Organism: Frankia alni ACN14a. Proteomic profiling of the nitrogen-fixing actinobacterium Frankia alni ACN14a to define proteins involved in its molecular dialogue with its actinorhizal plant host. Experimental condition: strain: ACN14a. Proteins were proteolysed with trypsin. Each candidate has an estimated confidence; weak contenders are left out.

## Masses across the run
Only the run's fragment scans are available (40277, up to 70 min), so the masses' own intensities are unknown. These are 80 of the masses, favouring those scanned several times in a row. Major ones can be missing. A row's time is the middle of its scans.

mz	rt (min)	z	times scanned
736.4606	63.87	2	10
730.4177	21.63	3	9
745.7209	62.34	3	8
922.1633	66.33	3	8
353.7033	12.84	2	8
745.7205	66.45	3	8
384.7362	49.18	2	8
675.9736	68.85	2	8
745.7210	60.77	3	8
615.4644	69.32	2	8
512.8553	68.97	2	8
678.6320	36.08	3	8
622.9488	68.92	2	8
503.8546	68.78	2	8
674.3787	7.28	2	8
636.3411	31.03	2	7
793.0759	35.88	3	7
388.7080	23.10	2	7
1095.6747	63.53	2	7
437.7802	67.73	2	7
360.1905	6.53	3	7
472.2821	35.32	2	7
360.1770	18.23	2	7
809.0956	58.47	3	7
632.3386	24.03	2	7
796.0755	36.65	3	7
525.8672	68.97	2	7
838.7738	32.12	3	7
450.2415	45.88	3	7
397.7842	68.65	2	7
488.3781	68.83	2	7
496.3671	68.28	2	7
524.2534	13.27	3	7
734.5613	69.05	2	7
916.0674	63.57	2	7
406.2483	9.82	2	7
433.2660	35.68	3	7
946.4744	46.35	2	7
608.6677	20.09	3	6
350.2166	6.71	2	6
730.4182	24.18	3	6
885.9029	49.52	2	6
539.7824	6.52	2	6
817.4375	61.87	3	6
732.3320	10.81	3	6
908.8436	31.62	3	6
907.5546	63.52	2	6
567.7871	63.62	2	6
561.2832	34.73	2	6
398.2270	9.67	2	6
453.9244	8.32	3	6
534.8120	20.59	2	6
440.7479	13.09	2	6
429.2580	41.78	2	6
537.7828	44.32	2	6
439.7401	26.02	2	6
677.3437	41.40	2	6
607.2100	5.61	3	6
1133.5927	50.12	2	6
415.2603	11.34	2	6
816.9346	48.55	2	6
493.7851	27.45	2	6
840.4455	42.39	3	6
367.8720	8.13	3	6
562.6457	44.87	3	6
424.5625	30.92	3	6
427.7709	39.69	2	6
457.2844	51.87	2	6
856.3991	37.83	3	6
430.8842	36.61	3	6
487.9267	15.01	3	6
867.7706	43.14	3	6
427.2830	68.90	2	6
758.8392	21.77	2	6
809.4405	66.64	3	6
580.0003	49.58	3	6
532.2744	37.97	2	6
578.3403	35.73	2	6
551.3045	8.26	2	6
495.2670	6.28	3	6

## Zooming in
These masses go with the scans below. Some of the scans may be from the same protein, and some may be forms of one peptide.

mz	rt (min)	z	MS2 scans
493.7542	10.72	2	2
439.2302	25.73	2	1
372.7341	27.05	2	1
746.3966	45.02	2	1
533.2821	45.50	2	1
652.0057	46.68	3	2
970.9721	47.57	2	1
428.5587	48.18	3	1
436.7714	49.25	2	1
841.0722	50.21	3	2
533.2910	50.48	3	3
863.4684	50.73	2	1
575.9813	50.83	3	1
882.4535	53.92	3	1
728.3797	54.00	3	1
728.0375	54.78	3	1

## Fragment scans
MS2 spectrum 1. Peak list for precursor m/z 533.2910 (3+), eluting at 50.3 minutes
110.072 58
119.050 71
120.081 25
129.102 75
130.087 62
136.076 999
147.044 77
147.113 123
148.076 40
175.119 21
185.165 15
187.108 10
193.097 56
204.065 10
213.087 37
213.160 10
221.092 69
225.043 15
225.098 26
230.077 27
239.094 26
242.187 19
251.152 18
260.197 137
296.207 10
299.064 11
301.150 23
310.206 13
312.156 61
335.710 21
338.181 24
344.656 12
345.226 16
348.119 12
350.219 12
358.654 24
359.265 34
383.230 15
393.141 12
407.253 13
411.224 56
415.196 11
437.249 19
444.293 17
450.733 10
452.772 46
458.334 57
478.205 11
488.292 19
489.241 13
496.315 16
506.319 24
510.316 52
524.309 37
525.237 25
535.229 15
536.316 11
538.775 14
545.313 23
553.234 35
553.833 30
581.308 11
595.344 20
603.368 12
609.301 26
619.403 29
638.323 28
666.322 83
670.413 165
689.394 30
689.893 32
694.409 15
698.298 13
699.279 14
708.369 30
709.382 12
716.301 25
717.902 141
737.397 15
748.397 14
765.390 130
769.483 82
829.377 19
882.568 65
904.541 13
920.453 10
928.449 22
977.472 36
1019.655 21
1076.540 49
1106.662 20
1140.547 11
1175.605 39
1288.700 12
Top candidate: YGGDVSHLVPDVVLK - 0.99
Source protein: Phosphopantetheine adenylyltransferase (coaD, Q0RDM7)
Assigned peaks: y1 +K = 147.113 | y2 +L = 260.197 | y3 +V = 359.265 | y4 +V = 458.334 | y6 +PD = 670.413 | y6(2+) = 335.710 | y7 +V = 769.483 | y8 +L = 882.568 | y9(2+) +H = 510.316 | y10 +S = 1106.662 | y10(2+) = 553.833 | y11(2+) +V = 603.368 | y13(2+) +GD = 689.394 | y14(2+) +G = 717.902 | b2 +YG = 221.092 | b4 +GD = 393.141 | b7 +VSH = 716.301 | b7(2+) = 358.654 | b8 +L = 829.377 | b8(2+) = 415.196 | b9 +V = 928.449 | y1-H2O = 129.102 | y1-NH3 = 130.087 | y2-H2O = 242.187 | y14-NH3(2+) = 709.382 | a2 = 193.097 | int LV-CO = 185.165 | int VS = 187.108 | int PD = 213.087 | int LV = 213.160 | int SH = 225.098 | int GGD = 230.077 | int HL = 251.152 | int VPD = 312.156 | int SHL = 338.181 | int HLV = 350.219 | int VPDV = 411.224 | int VSHL = 437.249 | int PDVVL = 524.309 | imm H = 110.072 | imm Y = 136.076 | y13(2+) isotope = 689.893

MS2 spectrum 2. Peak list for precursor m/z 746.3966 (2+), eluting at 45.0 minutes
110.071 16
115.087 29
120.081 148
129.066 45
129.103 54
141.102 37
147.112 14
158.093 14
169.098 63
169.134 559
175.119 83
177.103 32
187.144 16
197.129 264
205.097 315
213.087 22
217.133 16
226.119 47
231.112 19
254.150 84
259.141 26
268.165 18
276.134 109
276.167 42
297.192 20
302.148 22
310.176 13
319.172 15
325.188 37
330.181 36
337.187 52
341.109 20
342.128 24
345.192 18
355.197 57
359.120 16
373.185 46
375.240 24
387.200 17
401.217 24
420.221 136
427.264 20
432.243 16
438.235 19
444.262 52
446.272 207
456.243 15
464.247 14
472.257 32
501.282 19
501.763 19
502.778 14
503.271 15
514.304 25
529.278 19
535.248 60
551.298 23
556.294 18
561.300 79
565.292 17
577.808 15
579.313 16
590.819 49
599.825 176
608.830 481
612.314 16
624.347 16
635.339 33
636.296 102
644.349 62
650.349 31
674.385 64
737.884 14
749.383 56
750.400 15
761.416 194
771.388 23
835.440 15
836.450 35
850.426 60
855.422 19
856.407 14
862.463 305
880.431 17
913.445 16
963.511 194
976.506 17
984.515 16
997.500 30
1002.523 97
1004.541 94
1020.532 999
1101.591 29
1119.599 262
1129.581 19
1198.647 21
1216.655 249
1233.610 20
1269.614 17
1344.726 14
Top candidate: FGAPVGTTSLDAVTR - 0.99
Source protein: ABC transporter substrate-binding protein (FRAAL2382, Q0RN61)
Assigned peaks: y1 +R = 175.119 | y2 +T = 276.167 | y4 +AV = 446.272 | y5 +D = 561.300 | y6 +L = 674.385 | y7 +S = 761.416 | y8 +T = 862.463 | y9 +T = 963.511 | y10 +G = 1020.532 | y11 +V = 1119.599 | y12 +P = 1216.655 | y12(2+) = 608.830 | y13(2+) +A = 644.349 | b2 +FG = 205.097 | b3 +A = 276.134 | b4 +P = 373.185 | b5 +V = 472.257 | b6 +G = 529.278 | y1-NH3 = 158.093 | y2-NH3 = 259.141 | y10-H2O = 1002.523 | y10-H2O(2+) = 501.763 | y11-H2O = 1101.591 | y11-H2O(2+) = 551.298 | y12-H2O = 1198.647 | y12-H2O(2+) = 599.825 | y13-H2O(2+) = 635.339 | b7-H2O = 612.314 | a2 = 177.103 | a4 = 345.192 | a5 = 444.262 | a6 = 501.282 | p-NH3(2+) = 737.884 | int AP-CO = 141.102 | int AP = 169.098 | int PV-CO = 169.134 | int PV = 197.129 | int GAP = 226.119 | int PVG = 254.150 | int APV = 268.165 | int GAPV = 325.188 | int PVGT = 355.197 | int PVGTT = 456.243 | imm F = 120.081
Looks chimeric with: GAEGGDPASVAFDAVK, charge 2, m/z 745.86; its peaks: b2 = 129.066 | y1 = 147.112 | y4 = 432.243 | y5 = 579.313 | y6 = 650.349 | y8 = 836.450 | y10 = 1004.541 | y13 = 1233.610

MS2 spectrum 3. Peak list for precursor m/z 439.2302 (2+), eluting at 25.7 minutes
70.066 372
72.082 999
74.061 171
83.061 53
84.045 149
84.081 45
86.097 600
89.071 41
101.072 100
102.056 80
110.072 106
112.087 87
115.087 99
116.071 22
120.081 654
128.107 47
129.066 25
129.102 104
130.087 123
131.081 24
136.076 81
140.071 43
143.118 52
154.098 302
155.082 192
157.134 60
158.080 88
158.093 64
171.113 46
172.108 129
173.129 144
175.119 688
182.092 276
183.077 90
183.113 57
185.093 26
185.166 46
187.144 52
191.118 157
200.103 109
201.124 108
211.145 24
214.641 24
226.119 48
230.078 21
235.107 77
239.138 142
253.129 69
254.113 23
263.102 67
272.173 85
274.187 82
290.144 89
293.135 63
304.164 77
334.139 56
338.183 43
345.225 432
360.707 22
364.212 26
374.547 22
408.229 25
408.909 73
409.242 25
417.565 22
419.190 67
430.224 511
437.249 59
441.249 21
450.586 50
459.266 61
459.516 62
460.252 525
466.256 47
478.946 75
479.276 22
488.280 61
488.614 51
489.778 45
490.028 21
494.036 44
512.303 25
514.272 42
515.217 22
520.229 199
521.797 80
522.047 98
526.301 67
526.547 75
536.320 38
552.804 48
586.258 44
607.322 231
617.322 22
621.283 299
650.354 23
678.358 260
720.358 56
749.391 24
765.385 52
Top candidate: QAAFDAVR - 0.99
Source protein: ATP-dependent DNA helicase RecQ (FRAAL0737, Q0RSQ0)
Assigned peaks: y1 +R = 175.119 | y2 +V = 274.187 | y3 +A = 345.225 | y4 +D = 460.252 | y5 +F = 607.322 | y5(2+) = 304.164 | y6 +A = 678.358 | y7 +A = 749.391 | b2 +QA = 200.103 | y1-NH3 = 158.093 | b2-H2O = 182.092 | b2-NH3 = 183.077 | b3-H2O = 253.129 | b3-NH3 = 254.113 | b6-H2O = 586.258 | a1 = 101.072 | a2 = 172.108 | p-H2O(2+) = 430.224 | int AV-CO = 143.118 | int AV = 171.113 | int FD-CO = 235.107 | int FD = 263.102 | int AFD = 334.139 | imm V = 72.082 | imm Q-NH3 = 84.045 | imm R-NH3 = 112.087 | imm F = 120.081

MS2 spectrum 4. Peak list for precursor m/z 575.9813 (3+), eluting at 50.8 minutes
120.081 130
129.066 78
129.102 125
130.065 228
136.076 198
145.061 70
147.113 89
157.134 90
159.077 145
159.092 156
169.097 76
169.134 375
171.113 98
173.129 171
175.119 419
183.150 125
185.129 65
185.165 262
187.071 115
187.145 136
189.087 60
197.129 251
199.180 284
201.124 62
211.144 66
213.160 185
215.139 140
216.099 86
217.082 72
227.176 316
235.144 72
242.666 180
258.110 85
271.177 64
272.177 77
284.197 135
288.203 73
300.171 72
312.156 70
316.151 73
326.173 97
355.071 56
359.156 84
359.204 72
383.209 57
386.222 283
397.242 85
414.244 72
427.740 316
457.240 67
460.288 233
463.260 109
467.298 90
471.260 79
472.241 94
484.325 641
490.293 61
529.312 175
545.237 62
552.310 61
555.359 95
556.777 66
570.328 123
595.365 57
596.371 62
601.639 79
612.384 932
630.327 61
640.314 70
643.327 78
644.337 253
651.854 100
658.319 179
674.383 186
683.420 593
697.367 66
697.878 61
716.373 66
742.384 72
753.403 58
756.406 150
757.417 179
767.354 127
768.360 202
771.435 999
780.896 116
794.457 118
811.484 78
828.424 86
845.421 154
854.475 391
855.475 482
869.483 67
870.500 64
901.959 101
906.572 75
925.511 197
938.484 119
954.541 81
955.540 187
Top candidate: ITEQWLGSQAGAPVLR - 0.99
Source protein: ABC transporter substrate-binding protein (FRAAL2382, Q0RN61)
Assigned peaks: y1 +R = 175.119 | y2 +L = 288.203 | y4 +PV = 484.325 | y4(2+) = 242.666 | y5 +A = 555.359 | y6 +G = 612.384 | y7 +A = 683.420 | y8 +Q = 811.484 | y10 +GS = 955.540 | y14(2+) = 756.406 | b2 +IT = 215.139 | b4 +EQ = 472.241 | b5 +W = 658.319 | b7 +LG = 828.424 | y2-NH3 = 271.177 | y4-NH3 = 467.298 | y6-NH3 = 595.365 | y8-NH3 = 794.457 | b2-H2O = 197.129 | b3-H2O = 326.173 | b5-H2O = 640.314 | b6-H2O = 753.403 | a2 = 187.145 | a5 = 630.327 | int TEQ = 359.156 | int TEQW = 545.237 | imm W = 159.092

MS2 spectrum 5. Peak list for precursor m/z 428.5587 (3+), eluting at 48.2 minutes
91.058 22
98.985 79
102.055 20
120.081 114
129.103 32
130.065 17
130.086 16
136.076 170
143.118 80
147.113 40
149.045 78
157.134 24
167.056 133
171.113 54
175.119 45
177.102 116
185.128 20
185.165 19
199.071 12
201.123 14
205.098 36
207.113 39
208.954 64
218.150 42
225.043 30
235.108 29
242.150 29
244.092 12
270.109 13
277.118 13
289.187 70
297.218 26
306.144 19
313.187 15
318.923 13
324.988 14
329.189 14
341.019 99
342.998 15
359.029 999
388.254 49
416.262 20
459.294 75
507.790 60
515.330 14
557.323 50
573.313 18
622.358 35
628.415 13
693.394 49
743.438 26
Top candidate: GFESAVAYAVAAK - 0.99
Source protein: ABC transporter substrate-binding protein (FRAAL2382, Q0RN61)
Assigned peaks: y1 +K = 147.113 | y2 +A = 218.150 | y3 +A = 289.187 | y4 +V = 388.254 | y5 +A = 459.294 | y6 +Y = 622.358 | y7 +A = 693.394 | b2 +GF = 205.098 | y1-H2O = 129.103 | y1-NH3 = 130.086 | y2-NH3 = 201.123 | a2 = 177.102 | a3 = 306.144 | int AVA = 242.150 | int AVAA = 313.187 | imm E = 102.055 | imm F = 120.081 | imm Y = 136.076
Looks chimeric with: LDLVGLAR, charge 2, m/z 428.77; its peaks: y1 = 175.119 | y4 = 416.262 | y5 = 515.330 | y6 = 628.415 | y7 = 743.438

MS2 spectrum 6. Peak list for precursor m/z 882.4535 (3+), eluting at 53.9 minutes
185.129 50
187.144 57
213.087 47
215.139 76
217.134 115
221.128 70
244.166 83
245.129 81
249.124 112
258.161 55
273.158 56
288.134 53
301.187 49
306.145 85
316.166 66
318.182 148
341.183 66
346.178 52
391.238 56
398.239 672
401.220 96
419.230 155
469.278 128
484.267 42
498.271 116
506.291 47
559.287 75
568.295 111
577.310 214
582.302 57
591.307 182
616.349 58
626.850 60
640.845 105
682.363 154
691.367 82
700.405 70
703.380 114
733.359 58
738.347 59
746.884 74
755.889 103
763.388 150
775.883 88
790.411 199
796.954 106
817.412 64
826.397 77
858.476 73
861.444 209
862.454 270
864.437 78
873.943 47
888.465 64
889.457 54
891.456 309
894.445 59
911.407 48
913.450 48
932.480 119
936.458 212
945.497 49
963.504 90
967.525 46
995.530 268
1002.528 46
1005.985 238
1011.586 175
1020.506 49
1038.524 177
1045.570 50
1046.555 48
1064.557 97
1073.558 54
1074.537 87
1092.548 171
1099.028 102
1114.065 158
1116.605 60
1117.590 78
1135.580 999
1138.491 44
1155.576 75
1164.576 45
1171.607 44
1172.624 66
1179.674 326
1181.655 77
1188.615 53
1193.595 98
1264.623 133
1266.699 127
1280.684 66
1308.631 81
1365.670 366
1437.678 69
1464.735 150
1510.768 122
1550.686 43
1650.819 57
Top candidate: LGFTPDKVHWVTEPFTSSFAPGPK - 0.99
Source protein: ABC transporter substrate-binding protein (FRAAL2382, Q0RN61)
Assigned peaks: y2 +PK = 244.166 | y3 +G = 301.187 | y4 +P = 398.239 | y5 +A = 469.278 | y6 +F = 616.349 | y7 +S = 703.380 | y8 +S = 790.411 | y9 +T = 891.456 | y10 +F = 1038.524 | y11 +P = 1135.580 | y11(2+) = 568.295 | y12 +E = 1264.623 | y13 +T = 1365.670 | y14 +V = 1464.735 | y15 +W = 1650.819 | y16(2+) +H = 894.445 | y20(2+) = 1114.065 | y21(2+) +T = 1164.576 | b3 +LGF = 318.182 | b4 +T = 419.230 | b8 = 858.476 | b9 +H = 995.530 | b9(2+) = 498.271 | b10(2+) +W = 591.307 | b11 +V = 1280.684 | b11(2+) = 640.845 | b12(2+) +T = 691.367 | b13 +E = 1510.768 | b13(2+) = 755.889 | y10-H2O = 1020.506 | y11-H2O(2+) = 559.287 | y21-H2O(2+) = 1155.576 | b4-H2O = 401.220 | b10-H2O(2+) = 582.302 | b12-H2O(2+) = 682.363 | b13-H2O(2+) = 746.884 | int PD = 213.087 | int PF-CO = 217.134 | int FT-CO = 221.128 | int PF = 245.129 | int FT = 249.124 | int GFT-H2O = 288.134 | int GFT = 306.145 | int FAP = 316.166 | int PDK = 341.183 | int FTP = 346.178 | int PDKVH = 577.310 | int PDKVHW = 763.388

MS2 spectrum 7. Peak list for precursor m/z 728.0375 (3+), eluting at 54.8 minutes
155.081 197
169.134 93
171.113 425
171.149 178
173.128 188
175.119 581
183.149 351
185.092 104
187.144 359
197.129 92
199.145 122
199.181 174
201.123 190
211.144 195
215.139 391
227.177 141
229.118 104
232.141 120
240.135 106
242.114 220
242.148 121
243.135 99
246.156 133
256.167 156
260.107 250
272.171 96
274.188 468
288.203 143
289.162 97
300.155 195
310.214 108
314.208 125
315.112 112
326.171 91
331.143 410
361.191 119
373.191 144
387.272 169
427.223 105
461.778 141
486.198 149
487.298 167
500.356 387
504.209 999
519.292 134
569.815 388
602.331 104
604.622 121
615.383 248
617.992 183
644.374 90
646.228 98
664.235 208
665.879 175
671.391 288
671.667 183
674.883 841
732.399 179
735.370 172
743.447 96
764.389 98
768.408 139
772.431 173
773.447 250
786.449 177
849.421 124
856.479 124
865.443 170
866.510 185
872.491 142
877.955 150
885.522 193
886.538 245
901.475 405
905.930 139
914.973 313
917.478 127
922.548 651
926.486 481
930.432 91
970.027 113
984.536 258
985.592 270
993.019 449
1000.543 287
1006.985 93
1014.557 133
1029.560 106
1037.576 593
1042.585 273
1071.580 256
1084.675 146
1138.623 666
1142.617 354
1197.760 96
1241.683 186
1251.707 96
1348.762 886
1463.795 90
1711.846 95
Top candidate: AVC[+57.0215]PGSFDPITN[+0.9840]GHLDIVIR - 0.99
Source protein: Phosphopantetheine adenylyltransferase (coaD, Q0RDM7)
Assigned peaks: y1 +R = 175.119 | y2 +I = 288.203 | y3 +V = 387.272 | y4 +I = 500.356 | y5 +D = 615.383 | y8 +GHL = 922.548 | y8(2+) = 461.778 | y9 +N[+0.9840] = 1037.576 | y9(2+) = 519.292 | y10 +T = 1138.623 | y10(2+) = 569.815 | y11 +I = 1251.707 | y12 +P = 1348.762 | y12(2+) = 674.883 | y13 +D = 1463.795 | y13(2+) = 732.399 | y16(2+) +GSF = 877.955 | y17(2+) +P = 926.486 | y17(3+) = 617.992 | b2 +AV = 171.113 | b3 +C[+57.0215] = 331.143 | y12-H2O(2+) = 665.879 | y17-H2O(2+) = 917.478 | int PGS = 242.114 | int C[+57.0215]PG = 315.112 | int DPI = 326.171 | int PGSFD = 504.209

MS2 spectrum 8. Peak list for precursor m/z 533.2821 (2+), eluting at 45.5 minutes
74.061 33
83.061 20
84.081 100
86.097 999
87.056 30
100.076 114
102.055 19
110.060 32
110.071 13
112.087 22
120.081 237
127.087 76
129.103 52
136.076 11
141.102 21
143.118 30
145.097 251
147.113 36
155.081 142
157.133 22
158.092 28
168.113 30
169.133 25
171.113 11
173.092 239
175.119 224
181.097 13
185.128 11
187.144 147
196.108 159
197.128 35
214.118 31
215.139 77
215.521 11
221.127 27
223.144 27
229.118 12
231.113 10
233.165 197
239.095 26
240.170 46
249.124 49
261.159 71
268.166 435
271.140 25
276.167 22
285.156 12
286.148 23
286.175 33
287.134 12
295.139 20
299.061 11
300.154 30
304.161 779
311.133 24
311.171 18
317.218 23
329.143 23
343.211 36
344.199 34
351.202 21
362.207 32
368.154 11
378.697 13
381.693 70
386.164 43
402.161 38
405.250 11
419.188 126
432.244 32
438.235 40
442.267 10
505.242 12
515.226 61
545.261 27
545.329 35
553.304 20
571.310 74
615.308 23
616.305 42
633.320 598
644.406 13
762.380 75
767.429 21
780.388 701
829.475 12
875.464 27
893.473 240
Top candidate: ATLFTIDER - 0.99
Source protein: Phosphopantetheine adenylyltransferase (coaD, Q0RDM7)
Assigned peaks: y1 +R = 175.119 | y2 +E = 304.161 | y3 +D = 419.188 | y5 +TI = 633.320 | y6 +F = 780.388 | y7 +L = 893.473 | b2 +AT = 173.092 | b3 +L = 286.175 | y1-NH3 = 158.092 | y2-H2O = 286.148 | y2-NH3 = 287.134 | y3-NH3 = 402.161 | y5-H2O = 615.308 | y6-H2O = 762.380 | y6-H2O(2+) = 381.693 | y7-H2O = 875.464 | y7-H2O(2+) = 438.235 | b2-H2O = 155.081 | b3-H2O = 268.166 | a2 = 145.097 | int TL-CO = 187.144 | int TL-H2O = 197.128 | int TL = 215.139 | int FT-CO = 221.127 | int ID = 229.118 | int FT-H2O = 231.113 | int LF-CO = 233.165 | int FT = 249.124 | int LF = 261.159 | int TLF-H2O = 344.199 | int TLF = 362.207 | imm T = 74.061 | imm L/I = 86.097 | imm E = 102.055 | imm R-NH3 = 112.087 | imm F = 120.081
Looks chimeric with: KAIEEPVNAVIDAVK, charge 3, m/z 532.64; its peaks: y1 = 147.113 | y3 = 317.218 | y4 = 432.244 | b4 = 442.267 | y5 = 545.329 | b5 = 571.310 | b7 = 767.429 | y8 = 829.475

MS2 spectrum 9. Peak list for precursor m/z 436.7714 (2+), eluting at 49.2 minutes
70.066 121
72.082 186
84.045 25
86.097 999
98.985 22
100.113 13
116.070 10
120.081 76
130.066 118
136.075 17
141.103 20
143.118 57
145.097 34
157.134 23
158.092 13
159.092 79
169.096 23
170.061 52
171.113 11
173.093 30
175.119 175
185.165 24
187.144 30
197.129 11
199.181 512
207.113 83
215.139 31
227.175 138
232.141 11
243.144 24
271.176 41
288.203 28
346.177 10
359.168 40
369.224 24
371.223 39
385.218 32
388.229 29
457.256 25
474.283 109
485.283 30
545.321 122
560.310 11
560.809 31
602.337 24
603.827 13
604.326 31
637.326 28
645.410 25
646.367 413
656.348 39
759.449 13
Top candidate: LLTAWIR - 0.99
Source protein: ATP-dependent DNA helicase RecQ (FRAAL0737, Q0RSQ0)
Assigned peaks: y1 +R = 175.119 | y2 +I = 288.203 | y3 +W = 474.283 | y4 +A = 545.321 | y5 +T = 646.367 | y6 +L = 759.449 | b2 +LL = 227.175 | y1-NH3 = 158.092 | y2-NH3 = 271.176 | y3-NH3 = 457.256 | y6-H2O(2+) = 371.223 | a2 = 199.181 | int TA-CO = 145.097 | int TA = 173.093 | int LT-CO = 187.144 | int LT-H2O = 197.129 | int LT = 215.139 | int TAW = 359.168 | imm L/I = 86.097 | imm W = 159.092

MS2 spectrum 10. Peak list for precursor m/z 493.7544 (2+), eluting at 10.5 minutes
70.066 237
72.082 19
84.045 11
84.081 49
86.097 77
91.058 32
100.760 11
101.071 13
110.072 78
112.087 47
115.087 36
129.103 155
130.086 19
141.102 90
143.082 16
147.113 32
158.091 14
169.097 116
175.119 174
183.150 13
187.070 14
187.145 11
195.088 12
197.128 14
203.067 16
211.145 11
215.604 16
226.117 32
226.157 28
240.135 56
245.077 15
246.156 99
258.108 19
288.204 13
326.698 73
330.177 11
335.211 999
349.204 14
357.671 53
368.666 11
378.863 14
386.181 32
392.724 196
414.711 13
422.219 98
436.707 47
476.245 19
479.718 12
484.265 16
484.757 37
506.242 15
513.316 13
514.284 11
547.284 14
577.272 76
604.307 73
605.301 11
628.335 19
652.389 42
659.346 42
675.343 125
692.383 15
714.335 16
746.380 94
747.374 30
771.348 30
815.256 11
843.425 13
Top candidate: AAPAAGATEAR at M+1 - 0.90
Source protein: ATP-dependent DNA helicase RecQ (FRAAL0737, Q0RSQ0)
Assigned peaks: y1 +R = 175.119 | y2 +A = 246.156 | y4 +TE = 476.245 | y5 +A = 547.284 | y6 +G = 604.307 | y7 +A = 675.343 | y8 +A = 746.380 | y9 +P = 843.425 | y9(2+) = 422.219 | b2 +AA = 143.082 | b3 +P = 240.135 | y1-NH3 = 158.091 | a2 = 115.087 | imm P = 70.066 | imm E-H2O = 84.045 | imm R-NH3 = 112.087

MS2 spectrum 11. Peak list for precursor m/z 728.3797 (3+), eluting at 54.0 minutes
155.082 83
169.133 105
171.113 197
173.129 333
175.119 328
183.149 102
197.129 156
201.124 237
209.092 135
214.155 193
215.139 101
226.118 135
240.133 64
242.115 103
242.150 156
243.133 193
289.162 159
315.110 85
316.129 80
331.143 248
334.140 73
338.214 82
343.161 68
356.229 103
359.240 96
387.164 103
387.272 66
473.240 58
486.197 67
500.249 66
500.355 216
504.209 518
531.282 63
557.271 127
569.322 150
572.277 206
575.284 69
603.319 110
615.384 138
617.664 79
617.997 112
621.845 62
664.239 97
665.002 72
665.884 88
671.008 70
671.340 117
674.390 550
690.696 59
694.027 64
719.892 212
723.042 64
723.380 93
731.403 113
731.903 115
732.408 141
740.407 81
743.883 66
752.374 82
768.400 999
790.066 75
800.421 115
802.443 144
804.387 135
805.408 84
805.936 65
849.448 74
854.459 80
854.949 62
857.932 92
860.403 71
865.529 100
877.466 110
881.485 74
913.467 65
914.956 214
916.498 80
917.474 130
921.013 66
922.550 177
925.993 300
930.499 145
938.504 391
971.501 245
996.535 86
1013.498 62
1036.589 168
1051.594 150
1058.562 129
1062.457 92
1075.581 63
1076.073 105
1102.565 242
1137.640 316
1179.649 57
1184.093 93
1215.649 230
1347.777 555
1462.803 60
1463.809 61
Top candidate: AVC[+57.0215]PGSFDPITNGHLDIVIR at M+2 - 0.99
Source protein: Phosphopantetheine adenylyltransferase (coaD, Q0RDM7)
Assigned peaks: y1 +R = 175.119 | y3 +VI = 387.272 | y4 +I = 500.355 | y5 +D = 615.384 | y7 +HL = 865.529 | y8 +G = 922.550 | y9 +N = 1036.589 | y10 +T = 1137.640 | y10(2+) = 569.322 | y12 +PI = 1347.777 | y12(2+) = 674.390 | y13 +D = 1462.803 | y13(2+) = 731.903 | y16(2+) +GSF = 877.466 | y17(2+) +P = 925.993 | y17(3+) = 617.664 | y18(3+) +C[+57.0215] = 671.008 | b2 +AV = 171.113 | b3 +C[+57.0215] = 331.143 | y6-NH3(2+) = 356.229 | y12-NH3(2+) = 665.884 | y17-NH3(2+) = 917.474 | int PGS = 242.115 | int C[+57.0215]PG = 315.110 | int FDPI = 473.240 | int PGSFD = 504.209 | y17(3+) isotope = 617.997 | y18(3+) isotope = 671.340 | y13(2+) isotope = 732.408 | y13 isotope = 1463.809

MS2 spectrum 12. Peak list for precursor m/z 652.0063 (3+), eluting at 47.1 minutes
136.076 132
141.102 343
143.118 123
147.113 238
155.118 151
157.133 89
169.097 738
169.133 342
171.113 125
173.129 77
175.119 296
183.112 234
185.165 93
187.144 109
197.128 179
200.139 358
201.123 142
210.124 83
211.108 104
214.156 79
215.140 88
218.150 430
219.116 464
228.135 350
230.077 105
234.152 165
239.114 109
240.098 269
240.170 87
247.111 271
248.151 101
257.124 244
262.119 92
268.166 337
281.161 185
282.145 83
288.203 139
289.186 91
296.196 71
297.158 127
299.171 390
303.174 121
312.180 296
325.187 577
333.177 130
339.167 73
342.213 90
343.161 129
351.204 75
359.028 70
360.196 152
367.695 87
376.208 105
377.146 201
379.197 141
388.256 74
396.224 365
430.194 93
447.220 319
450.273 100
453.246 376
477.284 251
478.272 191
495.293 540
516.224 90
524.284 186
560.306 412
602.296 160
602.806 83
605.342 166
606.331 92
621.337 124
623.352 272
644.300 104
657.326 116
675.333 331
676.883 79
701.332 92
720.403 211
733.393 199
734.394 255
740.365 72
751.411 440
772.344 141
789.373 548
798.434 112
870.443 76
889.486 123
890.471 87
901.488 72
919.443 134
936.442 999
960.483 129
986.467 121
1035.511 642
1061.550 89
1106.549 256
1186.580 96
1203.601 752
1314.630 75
Top candidate: QVAPVQQPAVFNDLNDAK - 0.99
Source protein: ABC transporter substrate-binding protein (FRAAL2382, Q0RN61)
Assigned peaks: y1 +K = 147.113 | y2 +A = 218.150 | y3 +D = 333.177 | y4 +N = 447.220 | y5 +L = 560.306 | y6 +D = 675.333 | y7 +N = 789.373 | y8 +F = 936.442 | y9 +V = 1035.511 | y10 +A = 1106.549 | y11 +P = 1203.601 | b2 +QV = 228.135 | b3 +A = 299.171 | b4 +P = 396.224 | b5 +V = 495.293 | b6 +Q = 623.352 | b7 +Q = 751.411 | y2-NH3 = 201.123 | y4-NH3 = 430.194 | y6-H2O = 657.326 | y7-NH3 = 772.344 | y11-NH3 = 1186.580 | y12-NH3 = 1314.630 | b2-H2O = 210.124 | b2-NH3 = 211.108 | b3-H2O = 281.161 | b3-NH3 = 282.145 | b4-NH3 = 379.197 | b5-H2O = 477.284 | b6-H2O = 605.342 | b6-NH3 = 606.331 | b7-H2O = 733.393 | b9-H2O = 901.488 | a2 = 200.139 | int AP-CO = 141.102 | int VA-CO = 143.118 | int AP = 169.097 | int PV-CO = 169.133 | int VA = 171.113 | int PV = 197.128 | int ND = 230.077 | int QQ = 257.124 | int FN = 262.119 | int VAP = 268.166 | int QPA = 297.158 | int PVQ = 325.187 | int NDL = 343.161 | int FND = 377.146 | int PVQQ = 453.246 | int PVQQPA = 621.337 | int PAVFND = 644.300

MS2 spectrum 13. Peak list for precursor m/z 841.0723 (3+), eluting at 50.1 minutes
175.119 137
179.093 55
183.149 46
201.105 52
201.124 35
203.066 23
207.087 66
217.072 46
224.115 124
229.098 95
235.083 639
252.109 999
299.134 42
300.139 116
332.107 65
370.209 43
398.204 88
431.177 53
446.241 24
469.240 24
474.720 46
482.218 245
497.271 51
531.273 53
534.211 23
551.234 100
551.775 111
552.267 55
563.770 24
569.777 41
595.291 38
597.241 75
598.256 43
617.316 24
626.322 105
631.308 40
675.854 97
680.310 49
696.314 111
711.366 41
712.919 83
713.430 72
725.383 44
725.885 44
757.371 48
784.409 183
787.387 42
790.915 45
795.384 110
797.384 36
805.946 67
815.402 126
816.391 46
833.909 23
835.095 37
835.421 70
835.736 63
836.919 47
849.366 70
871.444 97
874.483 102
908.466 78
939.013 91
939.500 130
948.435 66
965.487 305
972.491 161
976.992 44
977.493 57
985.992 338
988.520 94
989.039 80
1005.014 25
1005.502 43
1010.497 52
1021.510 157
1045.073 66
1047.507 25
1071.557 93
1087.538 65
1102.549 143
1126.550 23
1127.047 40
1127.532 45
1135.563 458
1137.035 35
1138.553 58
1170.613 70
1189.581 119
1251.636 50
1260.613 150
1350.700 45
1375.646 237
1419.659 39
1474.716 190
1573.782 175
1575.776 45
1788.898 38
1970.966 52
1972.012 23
Top candidate: NHPMAPSNVVVDASHGLVVDFC[+57.0215]R - 0.99
Source protein: Phosphopantetheine adenylyltransferase (coaD, Q0RDM7)
Assigned peaks: y1 +R = 175.119 | y3 +FC[+57.0215] = 482.218 | y4 +D = 597.241 | y5 +V = 696.314 | y6 +V = 795.384 | y7 +L = 908.466 | y8 +G = 965.487 | y9 +H = 1102.549 | y9(2+) = 551.775 | y10 +S = 1189.581 | y10(2+) = 595.291 | y11 +A = 1260.613 | y12 +D = 1375.646 | y13 +V = 1474.716 | y14 +V = 1573.782 | y14(2+) = 787.387 | y15(2+) +V = 836.919 | y18 +PSN = 1970.966 | y18(2+) = 985.992 | y19(2+) +A = 1021.510 | y21(2+) +PM = 1135.563 | y21(3+) = 757.371 | b2 +NH = 252.109 | b5 +PMA = 551.234 | b8 +PSN = 849.366 | b9 +V = 948.435 | b9(2+) = 474.720 | b10 +V = 1047.507 | b12(2+) +VD = 631.308 | b14 +AS = 1419.659 | y18-H2O(2+) = 976.992 | y18-NH3(2+) = 977.493 | y21-H2O(2+) = 1126.550 | y21-NH3(2+) = 1127.047 | b2-NH3 = 235.083 | b5-NH3 = 534.211 | a2 = 224.115 | int PM-CO = 201.105 | int PM = 229.098 | int PSN = 299.134 | int PMA = 300.139 | int PSNV = 398.204 | int PSNVV = 497.271

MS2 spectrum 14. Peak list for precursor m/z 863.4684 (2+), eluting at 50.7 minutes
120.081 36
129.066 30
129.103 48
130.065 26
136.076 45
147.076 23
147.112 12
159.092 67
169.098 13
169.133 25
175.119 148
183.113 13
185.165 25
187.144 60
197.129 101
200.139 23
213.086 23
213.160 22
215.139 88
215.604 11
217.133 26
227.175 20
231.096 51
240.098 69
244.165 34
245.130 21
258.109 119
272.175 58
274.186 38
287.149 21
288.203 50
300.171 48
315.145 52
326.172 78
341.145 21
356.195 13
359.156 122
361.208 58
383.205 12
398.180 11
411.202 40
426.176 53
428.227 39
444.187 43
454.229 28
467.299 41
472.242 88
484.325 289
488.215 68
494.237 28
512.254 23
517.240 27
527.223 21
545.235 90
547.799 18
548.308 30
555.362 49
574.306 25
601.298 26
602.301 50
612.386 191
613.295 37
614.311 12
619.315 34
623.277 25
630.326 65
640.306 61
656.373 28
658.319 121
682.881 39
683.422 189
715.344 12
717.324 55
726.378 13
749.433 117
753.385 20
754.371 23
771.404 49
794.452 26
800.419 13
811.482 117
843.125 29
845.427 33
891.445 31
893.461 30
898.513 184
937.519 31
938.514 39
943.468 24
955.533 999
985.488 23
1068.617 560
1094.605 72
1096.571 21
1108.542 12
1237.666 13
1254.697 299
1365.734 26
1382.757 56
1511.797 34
Same neutral mass as scan 4, at another charge and at about the same time. The peaks in common include that scan's y1, y2, y4, y5, y6, y7, y8 and y10.
Top candidate: ITEQWLGSQAGAPVLR - 0.99
Source protein: ABC transporter substrate-binding protein (FRAAL2382, Q0RN61)
Assigned peaks: y1 +R = 175.119 | y2 +L = 288.203 | y4 +PV = 484.325 | y5 +A = 555.362 | y6 +G = 612.386 | y7 +A = 683.422 | y8 +Q = 811.482 | y9 +S = 898.513 | y10 +G = 955.533 | y11 +L = 1068.617 | y12 +W = 1254.697 | y13 +Q = 1382.757 | y14 +E = 1511.797 | b2 +IT = 215.139 | b4 +EQ = 472.242 | b5 +W = 658.319 | b6 +L = 771.404 | y4-NH3 = 467.299 | y8-NH3 = 794.452 | y10-H2O = 937.519 | y10-NH3 = 938.514 | y12-NH3 = 1237.666 | y13-NH3 = 1365.734 | y13-H2O(2+) = 682.881 | b2-H2O = 197.129 | b3-H2O = 326.172 | b4-H2O = 454.229 | b5-H2O = 640.306 | b6-NH3 = 754.371 | a2 = 187.144 | a5 = 630.326 | int AG = 129.066 | int AP = 169.098 | int VL-CO = 185.165 | int TE-H2O = 213.086 | int VL = 213.160 | int TE = 231.096 | int EQ-H2O = 240.098 | int EQ = 258.109 | int WL-CO = 272.175 | int QW-CO = 287.149 | int WL = 300.171 | int QW = 315.145 | int TEQ-H2O = 341.145 | int TEQ = 359.156 | int EQW-H2O = 426.176 | int QWL = 428.227 | int EQW = 444.187 | int TEQW = 545.235 | imm W = 159.092

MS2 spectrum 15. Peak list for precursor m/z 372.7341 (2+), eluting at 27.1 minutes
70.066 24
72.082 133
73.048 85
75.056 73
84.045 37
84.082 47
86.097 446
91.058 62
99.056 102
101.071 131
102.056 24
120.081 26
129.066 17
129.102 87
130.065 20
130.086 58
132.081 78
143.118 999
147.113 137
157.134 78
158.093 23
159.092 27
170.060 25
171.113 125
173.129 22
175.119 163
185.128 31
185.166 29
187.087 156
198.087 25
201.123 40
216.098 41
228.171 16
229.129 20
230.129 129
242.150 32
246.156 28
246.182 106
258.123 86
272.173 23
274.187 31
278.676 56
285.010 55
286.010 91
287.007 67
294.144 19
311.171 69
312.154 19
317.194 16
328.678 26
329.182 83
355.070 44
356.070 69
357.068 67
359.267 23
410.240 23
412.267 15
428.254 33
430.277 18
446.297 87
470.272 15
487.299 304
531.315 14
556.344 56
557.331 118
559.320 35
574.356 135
Top candidate: GIQSIVK - 0.98
Source protein: Phosphopantetheine adenylyltransferase (coaD, Q0RDM7)
Assigned peaks: y1 +K = 147.113 | y2 +V = 246.182 | y3 +I = 359.267 | y4 +S = 446.297 | y5 +Q = 574.356 | b2 +GI = 171.113 | y1-H2O = 129.102 | y1-NH3 = 130.086 | y2-H2O = 228.171 | y5-H2O = 556.344 | y5-NH3 = 557.331 | y5-H2O(2+) = 278.676 | a2 = 143.118 | int SI-CO = 173.129 | int QS-H2O = 198.087 | int SI = 201.123 | int QS = 216.098 | int IQ = 242.150 | int IQS-H2O = 311.171 | int IQS = 329.182 | int QSIV = 428.254 | imm V = 72.082 | imm Q-NH3 = 84.045 | imm K-NH3 = 84.082 | imm L/I = 86.097 | imm Q = 101.071

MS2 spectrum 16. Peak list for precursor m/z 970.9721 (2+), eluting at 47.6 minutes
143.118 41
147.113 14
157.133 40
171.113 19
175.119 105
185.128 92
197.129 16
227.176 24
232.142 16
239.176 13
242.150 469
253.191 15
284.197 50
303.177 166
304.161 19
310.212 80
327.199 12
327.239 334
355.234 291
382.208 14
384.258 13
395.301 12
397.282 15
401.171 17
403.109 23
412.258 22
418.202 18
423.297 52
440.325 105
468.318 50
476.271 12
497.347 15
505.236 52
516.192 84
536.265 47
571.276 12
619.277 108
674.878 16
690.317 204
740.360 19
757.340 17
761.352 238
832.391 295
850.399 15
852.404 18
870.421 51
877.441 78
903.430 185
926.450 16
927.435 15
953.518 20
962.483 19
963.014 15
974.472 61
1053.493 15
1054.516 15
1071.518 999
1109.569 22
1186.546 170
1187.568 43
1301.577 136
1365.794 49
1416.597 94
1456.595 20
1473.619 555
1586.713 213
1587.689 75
Top candidate: LAGLLGDDDPAAAAANSDAGR - 0.99
Source protein: ATP-dependent DNA helicase RecQ (FRAAL0737, Q0RSQ0)
Assigned peaks: y1 +R = 175.119 | y2 +G = 232.142 | y3 +A = 303.177 | y4 +D = 418.202 | y5 +S = 505.236 | y6 +N = 619.277 | y7 +A = 690.317 | y8 +A = 761.352 | y9 +A = 832.391 | y10 +A = 903.430 | y11 +A = 974.472 | y12 +P = 1071.518 | y12(2+) = 536.265 | y13 +D = 1186.546 | y14 +D = 1301.577 | y15 +D = 1416.597 | y16 +G = 1473.619 | y17 +L = 1586.713 | y18(2+) +L = 850.399 | b2 +LA = 185.128 | b3 +G = 242.150 | b4 +L = 355.234 | b5 +L = 468.318 | b9 = 870.421 | y16-NH3 = 1456.595 | b9-H2O = 852.404 | a2 = 157.133 | a4 = 327.239 | a5 = 440.325 | int GL-CO = 143.118 | int GL = 171.113 | int LL = 227.176 | int GLL = 284.197 | int PAAAA = 382.208 | int GDDD = 403.109

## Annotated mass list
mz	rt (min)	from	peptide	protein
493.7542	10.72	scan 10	AAPAAGATEAR at M+1	ATP-dependent DNA helicase RecQ (Q0RSQ0)
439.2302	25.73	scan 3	QAAFDAVR	ATP-dependent DNA helicase RecQ (Q0RSQ0)
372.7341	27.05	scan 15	GIQSIVK	coaD
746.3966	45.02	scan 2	FGAPVGTTSLDAVTR	ABC transporter substrate-binding protein (Q0RN61)
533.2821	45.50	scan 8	ATLFTIDER	coaD
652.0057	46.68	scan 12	QVAPVQQPAVFNDLNDAK	ABC transporter substrate-binding protein (Q0RN61)
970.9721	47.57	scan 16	LAGLLGDDDPAAAAANSDAGR	ATP-dependent DNA helicase RecQ (Q0RSQ0)
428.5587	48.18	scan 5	GFESAVAYAVAAK	ABC transporter substrate-binding protein (Q0RN61)
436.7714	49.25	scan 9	LLTAWIR	ATP-dependent DNA helicase RecQ (Q0RSQ0)
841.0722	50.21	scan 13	NHPMAPSNVVVDASHGLVVDFC[+57.0215]R	coaD
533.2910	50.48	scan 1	YGGDVSHLVPDVVLK	coaD
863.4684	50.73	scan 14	ITEQWLGSQAGAPVLR	ABC transporter substrate-binding protein (Q0RN61)
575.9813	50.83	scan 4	ITEQWLGSQAGAPVLR	ABC transporter substrate-binding protein (Q0RN61)
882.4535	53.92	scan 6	LGFTPDKVHWVTEPFTSSFAPGPK	ABC transporter substrate-binding protein (Q0RN61)
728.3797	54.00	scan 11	AVC[+57.0215]PGSFDPITNGHLDIVIR at M+2	coaD
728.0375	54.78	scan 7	AVC[+57.0215]PGSFDPITN[+0.9840]GHLDIVIR	coaD

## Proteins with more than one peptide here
- Scans 1, 7, 8, 11, 13 and 15: 5 peptides of Phosphopantetheine adenylyltransferase (coaD, Q0RDM7). These scans cover residues 4-23, 42-50, 60-82, 85-91 and 140-154 of its 162 residues.
- Scans 2, 4, 5, 6, 12 and 14: 5 peptides of ABC transporter substrate-binding protein (FRAAL2382, Q0RN61). These scans cover residues 67-103, 157-189 and 263-278 of its 278 residues.
- Scans 3, 9, 10 and 16: 4 peptides of ATP-dependent DNA helicase RecQ (FRAAL0737, Q0RSQ0). These scans cover residues 17-23, 28-38, 196-216 and 220-227 of its 664 residues.